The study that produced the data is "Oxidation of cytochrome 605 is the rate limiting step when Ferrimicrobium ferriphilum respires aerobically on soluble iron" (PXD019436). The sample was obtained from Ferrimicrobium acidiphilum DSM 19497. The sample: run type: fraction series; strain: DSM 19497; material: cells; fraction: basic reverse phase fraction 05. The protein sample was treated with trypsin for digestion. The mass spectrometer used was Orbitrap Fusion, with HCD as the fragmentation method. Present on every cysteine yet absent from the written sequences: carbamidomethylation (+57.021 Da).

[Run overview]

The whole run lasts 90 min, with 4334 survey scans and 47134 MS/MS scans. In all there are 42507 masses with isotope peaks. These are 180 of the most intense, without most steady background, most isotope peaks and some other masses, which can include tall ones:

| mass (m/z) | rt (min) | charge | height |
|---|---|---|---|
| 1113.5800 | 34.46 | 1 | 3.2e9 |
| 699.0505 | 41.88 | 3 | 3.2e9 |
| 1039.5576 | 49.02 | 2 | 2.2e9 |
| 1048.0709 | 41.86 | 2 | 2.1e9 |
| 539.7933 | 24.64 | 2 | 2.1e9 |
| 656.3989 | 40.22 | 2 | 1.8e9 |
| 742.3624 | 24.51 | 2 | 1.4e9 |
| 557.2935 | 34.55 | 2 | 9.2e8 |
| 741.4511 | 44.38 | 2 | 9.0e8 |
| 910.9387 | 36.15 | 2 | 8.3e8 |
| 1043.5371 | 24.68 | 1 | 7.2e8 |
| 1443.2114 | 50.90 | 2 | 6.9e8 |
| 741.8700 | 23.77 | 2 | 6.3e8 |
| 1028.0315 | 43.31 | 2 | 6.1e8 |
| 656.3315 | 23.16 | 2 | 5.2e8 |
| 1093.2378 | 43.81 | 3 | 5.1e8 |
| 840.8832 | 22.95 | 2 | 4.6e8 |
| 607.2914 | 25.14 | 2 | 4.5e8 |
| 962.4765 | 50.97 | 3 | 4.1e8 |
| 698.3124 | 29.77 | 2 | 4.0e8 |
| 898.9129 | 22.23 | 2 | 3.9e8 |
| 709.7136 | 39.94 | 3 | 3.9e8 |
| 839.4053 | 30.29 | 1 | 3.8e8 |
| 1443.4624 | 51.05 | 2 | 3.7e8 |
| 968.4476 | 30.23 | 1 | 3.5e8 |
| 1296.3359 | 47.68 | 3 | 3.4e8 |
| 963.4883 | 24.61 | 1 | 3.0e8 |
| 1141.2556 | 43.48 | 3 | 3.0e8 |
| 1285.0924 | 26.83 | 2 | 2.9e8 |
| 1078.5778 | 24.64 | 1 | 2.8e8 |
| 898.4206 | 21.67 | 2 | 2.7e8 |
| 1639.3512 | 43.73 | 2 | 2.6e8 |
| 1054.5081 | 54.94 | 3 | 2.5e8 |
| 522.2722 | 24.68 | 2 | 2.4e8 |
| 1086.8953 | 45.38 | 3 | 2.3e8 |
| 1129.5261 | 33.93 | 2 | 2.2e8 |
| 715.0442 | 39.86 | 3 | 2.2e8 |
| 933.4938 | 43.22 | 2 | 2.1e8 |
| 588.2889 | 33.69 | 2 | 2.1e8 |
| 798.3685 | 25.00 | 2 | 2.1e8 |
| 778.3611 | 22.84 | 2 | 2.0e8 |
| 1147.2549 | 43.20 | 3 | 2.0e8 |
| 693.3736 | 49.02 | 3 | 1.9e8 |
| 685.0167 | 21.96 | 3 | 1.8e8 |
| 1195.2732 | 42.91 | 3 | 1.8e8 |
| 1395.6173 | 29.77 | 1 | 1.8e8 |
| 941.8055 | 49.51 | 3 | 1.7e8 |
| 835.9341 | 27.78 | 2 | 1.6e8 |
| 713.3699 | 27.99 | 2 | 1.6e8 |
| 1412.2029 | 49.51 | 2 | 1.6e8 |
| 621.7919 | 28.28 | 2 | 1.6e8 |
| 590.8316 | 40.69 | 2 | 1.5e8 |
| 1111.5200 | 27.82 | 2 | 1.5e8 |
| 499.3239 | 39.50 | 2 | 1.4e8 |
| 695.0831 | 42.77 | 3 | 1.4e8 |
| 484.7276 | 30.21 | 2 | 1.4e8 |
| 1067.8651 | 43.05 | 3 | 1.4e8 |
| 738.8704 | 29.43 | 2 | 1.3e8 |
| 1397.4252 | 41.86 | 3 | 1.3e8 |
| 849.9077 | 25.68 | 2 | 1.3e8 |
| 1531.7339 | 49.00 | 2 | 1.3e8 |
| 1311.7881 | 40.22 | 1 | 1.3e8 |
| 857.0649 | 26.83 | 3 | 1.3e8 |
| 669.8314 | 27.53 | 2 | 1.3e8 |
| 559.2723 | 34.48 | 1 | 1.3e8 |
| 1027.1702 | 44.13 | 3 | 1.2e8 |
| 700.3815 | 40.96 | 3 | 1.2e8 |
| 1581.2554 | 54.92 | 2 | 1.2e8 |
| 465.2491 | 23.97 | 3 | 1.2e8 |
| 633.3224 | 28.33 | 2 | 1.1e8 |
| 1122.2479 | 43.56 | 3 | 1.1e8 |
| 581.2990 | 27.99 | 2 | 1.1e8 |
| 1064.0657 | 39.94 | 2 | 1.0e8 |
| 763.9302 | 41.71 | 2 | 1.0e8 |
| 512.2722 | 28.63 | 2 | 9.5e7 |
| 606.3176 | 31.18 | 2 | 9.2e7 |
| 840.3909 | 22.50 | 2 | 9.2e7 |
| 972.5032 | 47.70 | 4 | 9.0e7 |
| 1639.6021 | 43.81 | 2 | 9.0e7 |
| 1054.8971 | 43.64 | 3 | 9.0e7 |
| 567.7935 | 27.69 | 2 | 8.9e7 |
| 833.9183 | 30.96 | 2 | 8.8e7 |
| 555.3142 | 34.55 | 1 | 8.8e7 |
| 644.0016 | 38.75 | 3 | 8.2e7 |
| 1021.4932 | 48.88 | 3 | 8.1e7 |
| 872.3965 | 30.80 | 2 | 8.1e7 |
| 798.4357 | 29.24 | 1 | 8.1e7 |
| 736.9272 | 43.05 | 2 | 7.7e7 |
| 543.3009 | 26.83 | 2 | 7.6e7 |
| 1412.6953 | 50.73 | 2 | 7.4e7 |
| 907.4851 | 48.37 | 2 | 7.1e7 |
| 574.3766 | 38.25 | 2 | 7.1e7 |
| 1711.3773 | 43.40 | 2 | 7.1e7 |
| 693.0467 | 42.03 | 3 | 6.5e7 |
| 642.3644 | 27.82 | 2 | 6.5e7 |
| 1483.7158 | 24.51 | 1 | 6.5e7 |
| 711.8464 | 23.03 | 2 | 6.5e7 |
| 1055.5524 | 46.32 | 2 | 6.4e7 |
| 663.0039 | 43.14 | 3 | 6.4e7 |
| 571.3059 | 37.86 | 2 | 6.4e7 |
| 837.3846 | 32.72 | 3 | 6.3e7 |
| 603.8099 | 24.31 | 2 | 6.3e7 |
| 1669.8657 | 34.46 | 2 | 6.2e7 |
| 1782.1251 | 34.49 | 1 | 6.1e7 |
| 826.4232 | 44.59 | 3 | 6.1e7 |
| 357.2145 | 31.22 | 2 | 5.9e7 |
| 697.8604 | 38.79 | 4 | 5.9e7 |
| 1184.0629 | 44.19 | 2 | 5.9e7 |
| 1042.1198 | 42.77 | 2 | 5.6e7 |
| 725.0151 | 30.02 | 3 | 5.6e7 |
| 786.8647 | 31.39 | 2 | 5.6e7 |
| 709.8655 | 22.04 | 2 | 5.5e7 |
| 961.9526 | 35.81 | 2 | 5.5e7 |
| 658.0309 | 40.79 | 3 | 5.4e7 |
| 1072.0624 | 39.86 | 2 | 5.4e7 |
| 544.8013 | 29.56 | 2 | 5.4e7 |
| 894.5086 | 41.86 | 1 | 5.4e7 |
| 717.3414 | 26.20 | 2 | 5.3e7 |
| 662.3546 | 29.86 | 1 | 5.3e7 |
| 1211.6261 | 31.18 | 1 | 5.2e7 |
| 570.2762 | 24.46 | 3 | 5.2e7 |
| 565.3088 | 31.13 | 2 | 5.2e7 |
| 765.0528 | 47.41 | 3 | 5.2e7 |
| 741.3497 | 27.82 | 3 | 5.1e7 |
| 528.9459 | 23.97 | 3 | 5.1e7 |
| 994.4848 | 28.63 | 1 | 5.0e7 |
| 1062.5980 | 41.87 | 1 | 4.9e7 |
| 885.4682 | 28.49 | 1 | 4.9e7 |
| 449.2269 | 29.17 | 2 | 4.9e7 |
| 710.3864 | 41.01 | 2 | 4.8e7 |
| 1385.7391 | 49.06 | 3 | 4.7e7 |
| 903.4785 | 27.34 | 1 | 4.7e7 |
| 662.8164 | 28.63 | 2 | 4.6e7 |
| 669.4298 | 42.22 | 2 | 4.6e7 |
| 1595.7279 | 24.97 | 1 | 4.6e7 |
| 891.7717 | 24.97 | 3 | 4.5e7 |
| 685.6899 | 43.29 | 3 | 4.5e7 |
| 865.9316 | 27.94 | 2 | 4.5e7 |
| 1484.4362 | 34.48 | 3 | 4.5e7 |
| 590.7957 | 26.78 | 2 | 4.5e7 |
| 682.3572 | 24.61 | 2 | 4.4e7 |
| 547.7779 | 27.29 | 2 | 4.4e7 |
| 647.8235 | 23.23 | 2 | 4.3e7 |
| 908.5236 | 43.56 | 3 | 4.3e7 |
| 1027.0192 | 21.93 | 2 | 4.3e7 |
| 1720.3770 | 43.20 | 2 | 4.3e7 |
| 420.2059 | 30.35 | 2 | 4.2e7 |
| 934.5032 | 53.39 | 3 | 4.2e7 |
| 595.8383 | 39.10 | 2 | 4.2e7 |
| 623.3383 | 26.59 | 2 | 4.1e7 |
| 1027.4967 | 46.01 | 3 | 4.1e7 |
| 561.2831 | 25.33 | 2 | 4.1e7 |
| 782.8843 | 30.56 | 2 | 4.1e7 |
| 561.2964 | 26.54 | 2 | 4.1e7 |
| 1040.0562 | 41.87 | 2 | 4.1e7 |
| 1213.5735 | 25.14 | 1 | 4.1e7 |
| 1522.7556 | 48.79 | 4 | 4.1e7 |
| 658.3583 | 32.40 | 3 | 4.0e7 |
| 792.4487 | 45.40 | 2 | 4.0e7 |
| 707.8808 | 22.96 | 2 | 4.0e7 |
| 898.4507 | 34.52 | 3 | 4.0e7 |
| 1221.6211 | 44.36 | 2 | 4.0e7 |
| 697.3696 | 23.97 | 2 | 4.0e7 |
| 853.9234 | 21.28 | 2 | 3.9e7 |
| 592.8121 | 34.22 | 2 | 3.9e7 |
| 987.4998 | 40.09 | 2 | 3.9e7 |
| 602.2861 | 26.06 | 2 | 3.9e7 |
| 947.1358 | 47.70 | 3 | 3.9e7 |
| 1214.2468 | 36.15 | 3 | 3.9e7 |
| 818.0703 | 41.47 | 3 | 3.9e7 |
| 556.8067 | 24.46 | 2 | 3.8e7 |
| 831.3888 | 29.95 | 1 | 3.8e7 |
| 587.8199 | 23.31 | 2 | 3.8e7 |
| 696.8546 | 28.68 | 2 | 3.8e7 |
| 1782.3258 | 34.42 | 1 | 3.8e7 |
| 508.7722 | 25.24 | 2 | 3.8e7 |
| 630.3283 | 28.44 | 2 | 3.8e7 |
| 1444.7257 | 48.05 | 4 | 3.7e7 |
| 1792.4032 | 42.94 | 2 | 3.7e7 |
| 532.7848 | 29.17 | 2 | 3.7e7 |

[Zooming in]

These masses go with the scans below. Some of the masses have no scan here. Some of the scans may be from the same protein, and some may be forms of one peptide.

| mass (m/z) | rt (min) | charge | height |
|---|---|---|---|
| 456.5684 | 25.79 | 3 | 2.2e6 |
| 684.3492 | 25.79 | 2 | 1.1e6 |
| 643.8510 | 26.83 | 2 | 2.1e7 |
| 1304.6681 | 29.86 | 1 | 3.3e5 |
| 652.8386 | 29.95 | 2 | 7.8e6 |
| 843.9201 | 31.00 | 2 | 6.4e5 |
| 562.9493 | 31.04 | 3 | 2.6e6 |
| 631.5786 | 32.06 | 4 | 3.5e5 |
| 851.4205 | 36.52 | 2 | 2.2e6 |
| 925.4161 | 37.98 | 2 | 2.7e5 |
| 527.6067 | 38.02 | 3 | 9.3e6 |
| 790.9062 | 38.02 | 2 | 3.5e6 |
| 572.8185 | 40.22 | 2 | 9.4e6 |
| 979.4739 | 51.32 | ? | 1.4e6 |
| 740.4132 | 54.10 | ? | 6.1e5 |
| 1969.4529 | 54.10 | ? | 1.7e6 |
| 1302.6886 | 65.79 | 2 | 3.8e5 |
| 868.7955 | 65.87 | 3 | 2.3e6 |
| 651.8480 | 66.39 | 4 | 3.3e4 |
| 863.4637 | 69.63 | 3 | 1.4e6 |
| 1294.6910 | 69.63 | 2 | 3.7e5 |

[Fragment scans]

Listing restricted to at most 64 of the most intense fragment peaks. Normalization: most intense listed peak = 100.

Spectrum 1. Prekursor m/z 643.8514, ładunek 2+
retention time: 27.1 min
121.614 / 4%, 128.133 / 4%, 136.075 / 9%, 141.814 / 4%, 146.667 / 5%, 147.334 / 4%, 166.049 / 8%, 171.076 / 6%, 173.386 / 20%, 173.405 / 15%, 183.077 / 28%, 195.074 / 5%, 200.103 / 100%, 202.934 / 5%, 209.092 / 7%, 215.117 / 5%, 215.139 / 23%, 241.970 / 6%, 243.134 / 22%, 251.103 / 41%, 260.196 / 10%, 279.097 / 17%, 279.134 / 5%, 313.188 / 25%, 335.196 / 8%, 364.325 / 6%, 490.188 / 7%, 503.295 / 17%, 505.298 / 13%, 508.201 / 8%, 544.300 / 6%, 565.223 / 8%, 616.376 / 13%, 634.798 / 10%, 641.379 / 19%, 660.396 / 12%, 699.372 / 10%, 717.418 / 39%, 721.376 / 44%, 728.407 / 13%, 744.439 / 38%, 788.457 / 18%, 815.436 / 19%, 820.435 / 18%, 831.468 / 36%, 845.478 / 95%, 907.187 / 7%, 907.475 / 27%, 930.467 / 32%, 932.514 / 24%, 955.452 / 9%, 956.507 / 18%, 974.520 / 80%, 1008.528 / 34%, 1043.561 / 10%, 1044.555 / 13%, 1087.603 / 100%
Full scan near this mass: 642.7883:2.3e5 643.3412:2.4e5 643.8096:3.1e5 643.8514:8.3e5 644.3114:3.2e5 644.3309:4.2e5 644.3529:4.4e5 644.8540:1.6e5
Best match: AQLEGAGATVELK
Conf.: almost certain
From: Large ribosomal subunit protein bL12 (rplL, A0A0D8FXJ3)
Marked peaks: {"y2": 260.20, "y6": 660.40, "y7": 717.42, "y8": 788.46, "y9": 845.48, "y10": 974.52, "y11": 1087.60, "y11^2": 544.30, "b2": 200.10, "b3": 313.19, "y10-18": 956.51, "b2-17": 183.08, "internal LE-28": 215.14, "internal LE": 243.13}

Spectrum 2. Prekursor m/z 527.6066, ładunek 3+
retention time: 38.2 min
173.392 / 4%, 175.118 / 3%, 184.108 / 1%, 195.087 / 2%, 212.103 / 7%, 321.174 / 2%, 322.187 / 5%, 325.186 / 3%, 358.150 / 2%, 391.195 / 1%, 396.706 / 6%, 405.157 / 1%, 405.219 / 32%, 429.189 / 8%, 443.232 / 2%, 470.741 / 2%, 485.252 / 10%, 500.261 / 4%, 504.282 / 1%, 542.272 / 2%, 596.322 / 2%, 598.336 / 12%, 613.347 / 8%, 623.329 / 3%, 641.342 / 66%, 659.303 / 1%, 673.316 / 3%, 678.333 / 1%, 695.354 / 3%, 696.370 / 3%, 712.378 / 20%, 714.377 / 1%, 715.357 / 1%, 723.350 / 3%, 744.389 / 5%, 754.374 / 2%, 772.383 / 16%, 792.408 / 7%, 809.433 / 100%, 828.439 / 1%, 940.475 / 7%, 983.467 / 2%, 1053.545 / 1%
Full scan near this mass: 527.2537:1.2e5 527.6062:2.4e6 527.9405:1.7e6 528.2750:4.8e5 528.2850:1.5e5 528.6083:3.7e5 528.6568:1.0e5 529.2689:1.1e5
Best match: HGYAVLMPNLYFR
Conf.: almost certain
From: Carboxymethylenebutenolidase (clcD2, A0A0D8FRK6)
Marked peaks: {"y1": 175.12, "y2": 322.19, "y3": 485.25, "y4": 598.34, "y5": 712.38, "y6": 809.43, "y6^2": 405.22, "y7": 940.48, "y7^2": 470.74, "y8": 1053.55, "b2": 195.09, "b3": 358.15, "b4": 429.19, "b6": 641.34, "b6^2": 321.17, "b7": 772.38, "b9": 983.47, "y5-17": 695.35, "y6-17": 792.41, "y6-17^2": 396.71, "b6-18": 623.33, "b7-18": 754.37, "a6": 613.35, "a7": 744.39, "internal PN-28": 184.11, "internal PN": 212.10, "internal PNL": 325.19, "internal NLY": 391.20}

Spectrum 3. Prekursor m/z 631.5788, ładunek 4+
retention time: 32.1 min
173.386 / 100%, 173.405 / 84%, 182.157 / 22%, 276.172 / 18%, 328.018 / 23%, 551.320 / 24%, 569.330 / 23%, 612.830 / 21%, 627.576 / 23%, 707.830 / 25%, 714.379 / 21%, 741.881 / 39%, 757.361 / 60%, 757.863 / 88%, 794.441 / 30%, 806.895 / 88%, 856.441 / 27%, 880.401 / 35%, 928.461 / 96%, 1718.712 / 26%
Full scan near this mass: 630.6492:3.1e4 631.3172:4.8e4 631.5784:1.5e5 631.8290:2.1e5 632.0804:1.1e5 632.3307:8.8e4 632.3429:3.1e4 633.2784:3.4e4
Best match: PLGLTSVGSVVVIHHM[Oxidation]PGYDEATK
Conf.: highly likely
From: Carboxymethylenebutenolidase (clcD2, A0A0D8FRK6)
Marked peaks: {"y8": 880.40, "y12^2": 707.83, "y13^2": 757.36, "y14^2": 806.90, "y15^2": 856.44, "y17^2": 928.46, "b6": 569.33, "b6-18": 551.32, "b9-18": 794.44, "y13^2+i": 757.86}

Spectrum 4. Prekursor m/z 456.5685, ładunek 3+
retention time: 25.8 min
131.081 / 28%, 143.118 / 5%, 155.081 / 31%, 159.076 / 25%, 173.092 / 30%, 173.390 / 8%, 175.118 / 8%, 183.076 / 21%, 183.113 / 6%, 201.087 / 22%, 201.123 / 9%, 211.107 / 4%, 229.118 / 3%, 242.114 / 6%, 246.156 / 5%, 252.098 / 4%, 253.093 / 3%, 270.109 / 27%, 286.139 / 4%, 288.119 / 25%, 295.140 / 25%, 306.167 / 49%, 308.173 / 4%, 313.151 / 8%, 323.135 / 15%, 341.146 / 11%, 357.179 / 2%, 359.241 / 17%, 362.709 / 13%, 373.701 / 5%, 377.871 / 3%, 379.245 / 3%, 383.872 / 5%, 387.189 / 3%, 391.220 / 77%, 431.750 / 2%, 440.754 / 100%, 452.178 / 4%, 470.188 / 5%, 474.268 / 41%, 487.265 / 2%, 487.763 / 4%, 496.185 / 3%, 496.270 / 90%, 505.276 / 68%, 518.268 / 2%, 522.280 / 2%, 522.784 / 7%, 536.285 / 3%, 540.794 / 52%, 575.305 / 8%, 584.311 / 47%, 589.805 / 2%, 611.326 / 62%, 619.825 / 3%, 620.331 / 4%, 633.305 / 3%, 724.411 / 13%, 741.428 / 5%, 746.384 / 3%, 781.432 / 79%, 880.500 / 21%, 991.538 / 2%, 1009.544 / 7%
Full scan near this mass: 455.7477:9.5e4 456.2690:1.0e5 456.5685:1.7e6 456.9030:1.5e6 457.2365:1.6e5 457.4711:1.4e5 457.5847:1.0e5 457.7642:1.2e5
Best match: EASAEVGLHDLAR
Conf.: almost certain
From: 4-hydroxy-3-methylbut-2-enyl diphosphate reductase (ispH, A0A0D8FRX4)
Marked peaks: {"y1": 175.12, "y2": 246.16, "y3": 359.24, "y4": 474.27, "y5": 611.33, "y5^2": 306.17, "y6": 724.41, "y6^2": 362.71, "y7": 781.43, "y7^2": 391.22, "y8": 880.50, "y8^2": 440.75, "y9": 1009.54, "y9^2": 505.28, "y10^2": 540.79, "y11^2": 584.31, "y12^2": 619.83, "b2": 201.09, "b3": 288.12, "y8-18^2": 431.75, "y9-18": 991.54, "y9-18^2": 496.27, "y11-18^2": 575.31, "b2-18": 183.08, "b3-18": 270.11, "b4-18": 341.15, "b5-18": 470.19, "a2": 173.09, "internal AS-28": 131.08, "internal AS": 159.08, "internal EV-28": 201.12, "internal EV-18": 211.11, "internal EV": 229.12, "internal HD": 253.09, "internal EVG": 286.14, "internal GLH": 308.17, "internal AEVG": 357.18, "internal SAEV": 387.19, "y12^2+i": 620.33}

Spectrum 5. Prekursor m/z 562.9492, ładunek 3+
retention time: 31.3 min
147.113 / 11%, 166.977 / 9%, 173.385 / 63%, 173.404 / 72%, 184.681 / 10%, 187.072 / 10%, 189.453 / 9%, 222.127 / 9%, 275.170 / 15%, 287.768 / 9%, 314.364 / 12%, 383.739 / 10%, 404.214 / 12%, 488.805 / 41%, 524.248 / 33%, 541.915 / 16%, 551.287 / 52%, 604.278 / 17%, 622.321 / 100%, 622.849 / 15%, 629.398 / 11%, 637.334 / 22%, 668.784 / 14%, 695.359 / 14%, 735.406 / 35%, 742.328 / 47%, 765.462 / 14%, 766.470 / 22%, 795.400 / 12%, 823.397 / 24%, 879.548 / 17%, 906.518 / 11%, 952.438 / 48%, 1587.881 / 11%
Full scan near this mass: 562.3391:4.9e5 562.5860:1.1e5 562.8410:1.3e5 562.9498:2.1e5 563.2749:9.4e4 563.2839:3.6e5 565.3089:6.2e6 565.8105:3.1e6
Best match: TDHAVLGEEIAFQ[Deamidated]GAK
Conf.: almost certain
From: Carboxymethylenebutenolidase (clcD2, A0A0D8FRK6)
Marked peaks: {"y1": 147.11, "y3": 275.17, "y4": 404.21, "y5": 551.29, "y6": 622.32, "y7": 735.41, "b5": 524.25, "b6": 637.33, "b8": 823.40, "b9": 952.44, "a8": 795.40, "internal GE": 187.07}

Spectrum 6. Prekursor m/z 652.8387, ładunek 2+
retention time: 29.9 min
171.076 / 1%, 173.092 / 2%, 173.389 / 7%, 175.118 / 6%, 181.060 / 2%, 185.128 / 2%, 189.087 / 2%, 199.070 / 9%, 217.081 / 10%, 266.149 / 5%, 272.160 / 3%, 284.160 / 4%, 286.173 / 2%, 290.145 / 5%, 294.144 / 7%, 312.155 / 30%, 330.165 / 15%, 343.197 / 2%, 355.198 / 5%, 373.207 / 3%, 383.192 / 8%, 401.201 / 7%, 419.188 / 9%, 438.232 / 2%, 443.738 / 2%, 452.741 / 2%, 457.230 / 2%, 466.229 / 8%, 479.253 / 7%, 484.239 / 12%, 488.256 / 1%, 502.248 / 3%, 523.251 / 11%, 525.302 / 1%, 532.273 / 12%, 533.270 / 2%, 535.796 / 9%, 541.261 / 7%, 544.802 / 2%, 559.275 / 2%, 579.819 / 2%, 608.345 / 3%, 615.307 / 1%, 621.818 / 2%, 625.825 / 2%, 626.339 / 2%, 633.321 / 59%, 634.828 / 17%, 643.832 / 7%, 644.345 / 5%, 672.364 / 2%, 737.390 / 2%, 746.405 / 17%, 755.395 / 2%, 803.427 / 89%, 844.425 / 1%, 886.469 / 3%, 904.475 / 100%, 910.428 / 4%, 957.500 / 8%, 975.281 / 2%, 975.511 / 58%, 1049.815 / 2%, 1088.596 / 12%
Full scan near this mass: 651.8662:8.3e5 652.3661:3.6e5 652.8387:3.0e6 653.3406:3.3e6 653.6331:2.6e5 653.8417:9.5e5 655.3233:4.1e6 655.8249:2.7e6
Best match: ESLATGITIEDR
Conf.: almost certain
From: Bifunctional purine biosynthesis protein PurH (purH, A0A0D8FSY9)
Marked peaks: {"y1": 175.12, "y2": 290.15, "y3": 419.19, "y4": 532.27, "y5": 633.32, "y6": 746.41, "y7": 803.43, "y8": 904.48, "y8^2": 452.74, "y9": 975.51, "y9^2": 488.26, "y10": 1088.60, "y10^2": 544.80, "b2": 217.08, "b3": 330.17, "b4": 401.20, "b5": 502.25, "b6": 559.28, "b7": 672.36, "y5-18": 615.31, "y8-18": 886.47, "y8-18^2": 443.74, "y9-18": 957.50, "y9-18^2": 479.25, "y10-18^2": 535.80, "b2-18": 199.07, "b3-18": 312.16, "b4-18": 383.19, "b5-18": 484.24, "b6-18": 541.26, "b8-18": 755.40, "a2": 189.09, "a4": 373.21, "parent-18^2": 643.83, "internal AT": 173.09, "internal LA": 185.13, "internal SLA": 272.16, "internal LATG": 343.20}

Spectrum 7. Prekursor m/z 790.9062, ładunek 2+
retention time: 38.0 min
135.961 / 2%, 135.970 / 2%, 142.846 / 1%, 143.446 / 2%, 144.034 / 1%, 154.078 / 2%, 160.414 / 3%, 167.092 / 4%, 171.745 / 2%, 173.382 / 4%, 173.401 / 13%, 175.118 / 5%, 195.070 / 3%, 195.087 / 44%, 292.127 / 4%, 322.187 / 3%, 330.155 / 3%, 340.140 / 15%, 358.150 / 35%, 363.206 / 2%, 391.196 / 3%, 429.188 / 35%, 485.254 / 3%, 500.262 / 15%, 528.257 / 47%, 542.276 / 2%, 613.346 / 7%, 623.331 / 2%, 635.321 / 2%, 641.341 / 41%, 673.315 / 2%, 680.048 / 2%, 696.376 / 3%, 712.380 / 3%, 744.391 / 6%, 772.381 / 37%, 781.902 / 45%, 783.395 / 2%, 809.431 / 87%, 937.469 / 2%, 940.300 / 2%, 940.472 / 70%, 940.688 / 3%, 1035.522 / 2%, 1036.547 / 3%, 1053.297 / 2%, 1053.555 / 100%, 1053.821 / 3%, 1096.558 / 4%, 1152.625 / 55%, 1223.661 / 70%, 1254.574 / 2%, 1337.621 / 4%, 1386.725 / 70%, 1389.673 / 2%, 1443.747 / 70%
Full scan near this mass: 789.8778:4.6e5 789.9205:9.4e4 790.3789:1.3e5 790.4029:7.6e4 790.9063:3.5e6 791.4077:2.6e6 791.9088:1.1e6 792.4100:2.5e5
The same neutral mass as scan 2, at another charge and at about the same time. Recurring here: that scan's b7, y1, y2, y3, y5, y6, y7 and y8.
Best match: HGYAVLMPNLYFR
Conf.: almost certain
From: Carboxymethylenebutenolidase (clcD2, A0A0D8FRK6)
Marked peaks: {"y1": 175.12, "y2": 322.19, "y3": 485.25, "y5": 712.38, "y6": 809.43, "y7": 940.47, "y8": 1053.56, "y9": 1152.63, "y10": 1223.66, "y11": 1386.73, "y12": 1443.75, "b2": 195.09, "b3": 358.15, "b4": 429.19, "b5": 528.26, "b6": 641.34, "b7": 772.38, "b10": 1096.56, "b3-18": 340.14, "b6-18": 623.33, "b12-17": 1389.67, "a2": 167.09, "a3": 330.16, "a5": 500.26, "a6": 613.35, "a7": 744.39, "parent-18^2": 781.90, "internal GYA": 292.13, "internal NLY": 391.20, "internal PNLYF": 635.32}

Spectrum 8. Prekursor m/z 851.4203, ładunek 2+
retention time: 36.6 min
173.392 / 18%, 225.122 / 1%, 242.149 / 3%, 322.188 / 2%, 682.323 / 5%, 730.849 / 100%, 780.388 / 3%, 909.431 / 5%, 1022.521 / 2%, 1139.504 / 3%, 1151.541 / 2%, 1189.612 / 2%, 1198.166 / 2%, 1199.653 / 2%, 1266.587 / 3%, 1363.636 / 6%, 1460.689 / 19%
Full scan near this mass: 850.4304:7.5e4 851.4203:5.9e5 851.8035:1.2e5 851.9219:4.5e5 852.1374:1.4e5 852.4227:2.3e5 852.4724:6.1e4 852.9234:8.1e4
Best match: LQPPDELETVEEFR
Conf.: almost certain
From: Bifunctional purine biosynthesis protein PurH (purH, A0A0D8FSY9)
Marked peaks: {"y2": 322.19, "y6": 780.39, "y7": 909.43, "y8": 1022.52, "y10": 1266.59, "y11": 1363.64, "y11^2": 682.32, "y12": 1460.69, "y12^2": 730.85, "b2": 242.15, "b2-17": 225.12}

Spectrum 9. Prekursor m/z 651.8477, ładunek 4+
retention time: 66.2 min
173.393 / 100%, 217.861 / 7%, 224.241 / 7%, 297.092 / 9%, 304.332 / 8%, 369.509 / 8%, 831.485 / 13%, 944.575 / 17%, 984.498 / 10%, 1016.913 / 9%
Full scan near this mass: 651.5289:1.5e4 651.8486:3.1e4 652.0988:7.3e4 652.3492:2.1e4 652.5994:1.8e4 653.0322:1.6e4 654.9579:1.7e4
Best match: ADVQTLLDQISEM[Oxidation]TVIELSELLK
Conf.: about even
From: Large ribosomal subunit protein bL12 (rplL, A0A0D8FXJ3), if the peptide is right
Marked peaks: {"y7": 831.49, "y8": 944.58, "b9": 984.50}

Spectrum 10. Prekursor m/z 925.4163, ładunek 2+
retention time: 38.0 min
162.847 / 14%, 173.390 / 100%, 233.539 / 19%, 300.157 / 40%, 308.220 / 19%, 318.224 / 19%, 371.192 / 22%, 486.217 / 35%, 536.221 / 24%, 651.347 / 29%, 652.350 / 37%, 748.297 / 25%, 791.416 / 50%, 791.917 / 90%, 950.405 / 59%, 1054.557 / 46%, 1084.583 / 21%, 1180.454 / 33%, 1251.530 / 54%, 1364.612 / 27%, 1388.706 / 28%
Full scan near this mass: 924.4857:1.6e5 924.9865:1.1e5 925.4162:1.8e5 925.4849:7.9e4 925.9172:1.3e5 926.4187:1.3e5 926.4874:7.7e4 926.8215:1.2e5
Best match: DALADLATEPDWHPDPS
Conf.: highly likely
From: 4-hydroxy-3-methylbut-2-enyl diphosphate reductase (ispH, A0A0D8FRX4)
Marked peaks: {"y8": 950.41, "y11": 1251.53, "y12": 1364.61, "b3": 300.16, "b4": 371.19, "b5": 486.22}

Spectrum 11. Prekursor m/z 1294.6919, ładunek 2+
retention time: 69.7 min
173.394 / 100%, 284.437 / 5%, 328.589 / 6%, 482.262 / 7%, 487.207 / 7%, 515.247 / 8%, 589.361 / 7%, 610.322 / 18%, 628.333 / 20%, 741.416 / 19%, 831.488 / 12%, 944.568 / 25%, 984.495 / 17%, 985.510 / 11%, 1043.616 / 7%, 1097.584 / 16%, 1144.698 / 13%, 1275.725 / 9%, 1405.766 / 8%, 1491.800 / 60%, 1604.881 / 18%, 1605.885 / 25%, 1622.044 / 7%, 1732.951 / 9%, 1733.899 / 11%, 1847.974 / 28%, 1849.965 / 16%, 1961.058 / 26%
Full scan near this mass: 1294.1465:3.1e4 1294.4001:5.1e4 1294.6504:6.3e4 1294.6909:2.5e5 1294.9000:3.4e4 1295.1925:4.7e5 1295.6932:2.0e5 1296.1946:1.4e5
Best match: ADVQTLLDQISEMTVIELSELLK
Conf.: almost certain
From: Large ribosomal subunit protein bL12 (rplL, A0A0D8FXJ3)
Marked peaks: {"y5": 589.36, "y7": 831.49, "y8": 944.57, "y10": 1144.70, "y11": 1275.73, "y13": 1491.80, "y14": 1604.88, "y15": 1732.95, "y16": 1847.97, "y17": 1961.06, "b5": 515.25, "b6": 628.33, "b7": 741.42, "b9": 984.50, "b10": 1097.58, "b6-18": 610.32, "y14+i": 1605.89}

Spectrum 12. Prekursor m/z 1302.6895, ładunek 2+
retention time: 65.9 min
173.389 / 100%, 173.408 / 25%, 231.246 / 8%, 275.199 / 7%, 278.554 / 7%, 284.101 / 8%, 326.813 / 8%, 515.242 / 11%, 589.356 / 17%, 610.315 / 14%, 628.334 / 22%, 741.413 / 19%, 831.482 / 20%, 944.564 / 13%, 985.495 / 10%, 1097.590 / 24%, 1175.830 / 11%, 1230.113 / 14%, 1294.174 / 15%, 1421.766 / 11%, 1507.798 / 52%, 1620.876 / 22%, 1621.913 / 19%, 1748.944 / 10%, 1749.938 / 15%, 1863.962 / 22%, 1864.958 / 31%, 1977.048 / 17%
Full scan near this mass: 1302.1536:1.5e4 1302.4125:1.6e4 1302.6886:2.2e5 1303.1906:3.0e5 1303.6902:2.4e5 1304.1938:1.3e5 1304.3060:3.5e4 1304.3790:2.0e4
Relative to scan 11, the neutral mass is about 16.00 Da heavier. Shared peaks include scan 11's b5, b6, b7, b10, y5, y7 and y8. Moved by the same mass: that scan's y13 to 1507.80, y14 to 1620.88, y15 to 1748.94, y16 to 1863.96, y17 to 1977.05.
Best match: ADVQTLLDQISEM[Oxidation]TVIELSELLK
Conf.: highly likely
From: Large ribosomal subunit protein bL12 (rplL, A0A0D8FXJ3)
Marked peaks: {"y5": 589.36, "y7": 831.48, "y8": 944.56, "y13": 1507.80, "y14": 1620.88, "y15": 1748.94, "y16": 1863.96, "y17": 1977.05, "b5": 515.24, "b6": 628.33, "b7": 741.41, "b10": 1097.59, "b6-18": 610.32, "parent-17^2": 1294.17, "y15+i": 1749.94, "y16+i": 1864.96}

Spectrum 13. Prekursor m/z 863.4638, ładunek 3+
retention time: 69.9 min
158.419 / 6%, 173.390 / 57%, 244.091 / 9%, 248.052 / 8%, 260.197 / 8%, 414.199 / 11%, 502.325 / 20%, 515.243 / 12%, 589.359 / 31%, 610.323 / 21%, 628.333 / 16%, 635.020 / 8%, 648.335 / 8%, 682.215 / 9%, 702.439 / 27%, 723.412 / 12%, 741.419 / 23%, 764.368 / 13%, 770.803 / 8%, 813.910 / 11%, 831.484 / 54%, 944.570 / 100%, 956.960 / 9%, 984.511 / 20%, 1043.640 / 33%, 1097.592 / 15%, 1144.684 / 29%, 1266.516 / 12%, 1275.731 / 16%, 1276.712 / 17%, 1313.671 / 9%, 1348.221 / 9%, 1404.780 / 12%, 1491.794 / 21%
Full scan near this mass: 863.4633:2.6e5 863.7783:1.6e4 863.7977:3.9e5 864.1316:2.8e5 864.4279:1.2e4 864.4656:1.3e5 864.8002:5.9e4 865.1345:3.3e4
The same neutral mass as scan 11, at another charge and at about the same time. Recurring here: scan 11's b9, b10, y5, y7, y8, y10, y11 and y13.
Best match: ADVQTLLDQISEMTVIELSELLK
Conf.: almost certain
From: Large ribosomal subunit protein bL12 (rplL, A0A0D8FXJ3)
Marked peaks: {"y2": 260.20, "y4": 502.33, "y5": 589.36, "y6": 702.44, "y7": 831.48, "y8": 944.57, "y9": 1043.64, "y10": 1144.68, "y11": 1275.73, "y12": 1404.78, "y13": 1491.79, "b4": 414.20, "b5": 515.24, "b6": 628.33, "b7": 741.42, "b9": 984.51, "b10": 1097.59, "b12": 1313.67, "b6-18": 610.32, "b7-18": 723.41}

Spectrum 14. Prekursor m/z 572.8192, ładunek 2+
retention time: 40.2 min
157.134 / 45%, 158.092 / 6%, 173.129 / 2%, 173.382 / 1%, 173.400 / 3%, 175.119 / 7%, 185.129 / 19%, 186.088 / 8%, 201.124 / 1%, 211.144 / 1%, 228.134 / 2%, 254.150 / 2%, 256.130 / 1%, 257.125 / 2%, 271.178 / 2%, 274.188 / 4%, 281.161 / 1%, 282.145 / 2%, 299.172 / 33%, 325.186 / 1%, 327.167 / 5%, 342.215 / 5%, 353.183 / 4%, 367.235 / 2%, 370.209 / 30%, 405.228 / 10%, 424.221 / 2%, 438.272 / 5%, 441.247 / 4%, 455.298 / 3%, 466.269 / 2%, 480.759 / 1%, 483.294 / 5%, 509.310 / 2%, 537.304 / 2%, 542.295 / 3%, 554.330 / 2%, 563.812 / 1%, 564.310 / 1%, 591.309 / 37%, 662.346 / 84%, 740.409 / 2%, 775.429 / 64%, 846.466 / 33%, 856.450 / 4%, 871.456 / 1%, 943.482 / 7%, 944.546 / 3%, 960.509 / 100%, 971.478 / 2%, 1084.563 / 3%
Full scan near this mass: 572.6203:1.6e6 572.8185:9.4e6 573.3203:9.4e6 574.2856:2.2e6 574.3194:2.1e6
Best match: AINALAWMVR
Conf.: almost certain
From: 4-hydroxy-3-methylbut-2-enyl diphosphate reductase (ispH, A0A0D8FRX4)
Marked peaks: {"y1": 175.12, "y2": 274.19, "y3": 405.23, "y4": 591.31, "y5": 662.35, "y6": 775.43, "y7": 846.47, "y8": 960.51, "y8^2": 480.76, "y9^2": 537.30, "b2": 185.13, "b3": 299.17, "b4": 370.21, "b5": 483.29, "b6": 554.33, "b7": 740.41, "b8": 871.46, "y1-17": 158.09, "y8-17": 943.48, "b3-18": 281.16, "b3-17": 282.15, "b4-17": 353.18, "b5-17": 466.27, "a2": 157.13, "a3": 271.18, "a4": 342.22, "a5": 455.30, "parent-18^2": 563.81, "parent-17^2": 564.31, "internal NA": 186.09, "internal IN": 228.13}

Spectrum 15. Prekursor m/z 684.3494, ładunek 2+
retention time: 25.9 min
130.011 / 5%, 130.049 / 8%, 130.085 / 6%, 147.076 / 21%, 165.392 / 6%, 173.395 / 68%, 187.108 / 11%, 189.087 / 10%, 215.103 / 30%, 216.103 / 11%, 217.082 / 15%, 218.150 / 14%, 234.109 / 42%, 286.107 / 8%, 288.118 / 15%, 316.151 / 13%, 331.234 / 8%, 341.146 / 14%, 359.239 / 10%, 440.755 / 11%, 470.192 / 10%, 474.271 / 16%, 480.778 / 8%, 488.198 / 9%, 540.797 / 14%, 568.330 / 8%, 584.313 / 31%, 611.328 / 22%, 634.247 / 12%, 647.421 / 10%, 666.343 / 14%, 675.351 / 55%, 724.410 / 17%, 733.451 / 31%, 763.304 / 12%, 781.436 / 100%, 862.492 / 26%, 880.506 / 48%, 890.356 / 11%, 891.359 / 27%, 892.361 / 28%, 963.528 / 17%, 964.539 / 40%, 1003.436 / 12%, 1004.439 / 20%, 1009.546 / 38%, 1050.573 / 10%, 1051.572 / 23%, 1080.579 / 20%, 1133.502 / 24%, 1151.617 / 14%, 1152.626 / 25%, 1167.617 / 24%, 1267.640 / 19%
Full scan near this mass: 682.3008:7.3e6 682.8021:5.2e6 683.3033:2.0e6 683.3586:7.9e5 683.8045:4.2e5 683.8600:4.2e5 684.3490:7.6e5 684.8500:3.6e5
Same neutral mass as scan 4, at another charge and at about the same time. The peaks in common include that scan's y5, y6, y7, y8, y8^2, y9, y10^2 and y11^2.
Best match: EASAEVGLHDLAR
Conf.: almost certain
From: 4-hydroxy-3-methylbut-2-enyl diphosphate reductase (ispH, A0A0D8FRX4)
Marked peaks: {"y3": 359.24, "y4": 474.27, "y5": 611.33, "y6": 724.41, "y7": 781.44, "y8": 880.51, "y8^2": 440.76, "y9": 1009.55, "y10": 1080.58, "y10^2": 540.80, "y11": 1167.62, "y11^2": 584.31, "b3": 288.12, "b5": 488.20, "y8-18": 862.49, "b4-18": 341.15, "b5-18": 470.19, "parent-18^2": 675.35}

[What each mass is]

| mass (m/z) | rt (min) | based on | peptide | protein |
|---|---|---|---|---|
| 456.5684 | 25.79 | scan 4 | EASAEVGLHDLAR | ispH |
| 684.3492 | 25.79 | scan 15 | EASAEVGLHDLAR | ispH |
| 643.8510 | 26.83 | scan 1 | AQLEGAGATVELK | rplL |
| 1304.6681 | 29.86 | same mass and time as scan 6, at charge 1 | ESLATGITIEDR | purH |
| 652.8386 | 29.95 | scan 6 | ESLATGITIEDR | purH |
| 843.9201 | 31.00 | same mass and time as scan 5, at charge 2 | TDHAVLGEEIAFQ[Deamidated]GAK | clcD2 |
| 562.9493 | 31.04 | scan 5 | TDHAVLGEEIAFQ[Deamidated]GAK | clcD2 |
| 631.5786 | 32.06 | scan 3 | PLGLTSVGSVVVIHHM[Oxidation]PGYDEATK | clcD2 |
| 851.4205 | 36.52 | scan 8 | LQPPDELETVEEFR | purH |
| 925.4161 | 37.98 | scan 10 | DALADLATEPDWHPDPS | ispH |
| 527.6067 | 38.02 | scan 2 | HGYAVLMPNLYFR | clcD2 |
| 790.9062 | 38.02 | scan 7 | HGYAVLMPNLYFR | clcD2 |
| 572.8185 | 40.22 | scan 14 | AINALAWMVR | ispH |
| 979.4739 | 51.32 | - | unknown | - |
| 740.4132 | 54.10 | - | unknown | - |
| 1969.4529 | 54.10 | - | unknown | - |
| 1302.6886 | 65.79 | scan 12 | ADVQTLLDQISEM[Oxidation]TVIELSELLK | rplL |
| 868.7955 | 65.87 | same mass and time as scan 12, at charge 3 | ADVQTLLDQISEM[Oxidation]TVIELSELLK | rplL |
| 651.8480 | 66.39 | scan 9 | ADVQTLLDQISEM[Oxidation]TVIELSELLK (uncertain) | rplL, if the peptide is right |
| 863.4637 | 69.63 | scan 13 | ADVQTLLDQISEMTVIELSELLK | rplL |
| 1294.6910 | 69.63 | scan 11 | ADVQTLLDQISEMTVIELSELLK | rplL |

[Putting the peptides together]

- Scans 1, 11, 12 and 13: 2 peptides of Large ribosomal subunit protein bL12 (rplL, A0A0D8FXJ3). These scans cover residues 2-24 and 118-130 of its 130 residues. Scan 9 may belong here too.
- Scans 2, 3, 5 and 7: 3 peptides of Carboxymethylenebutenolidase (clcD2, A0A0D8FRK6). These scans cover residues 2-17, 28-51 and 60-72 of its 248 residues.
- Scans 4, 10, 14 and 15: 3 peptides of 4-hydroxy-3-methylbut-2-enyl diphosphate reductase (ispH, A0A0D8FRX4). These scans cover residues 21-30 and 321-350 of its 352 residues.
- Scans 6 and 8: 2 peptides of Bifunctional purine biosynthesis protein PurH (purH, A0A0D8FSY9). These scans cover residues 144-155 and 358-371 of its 495 residues.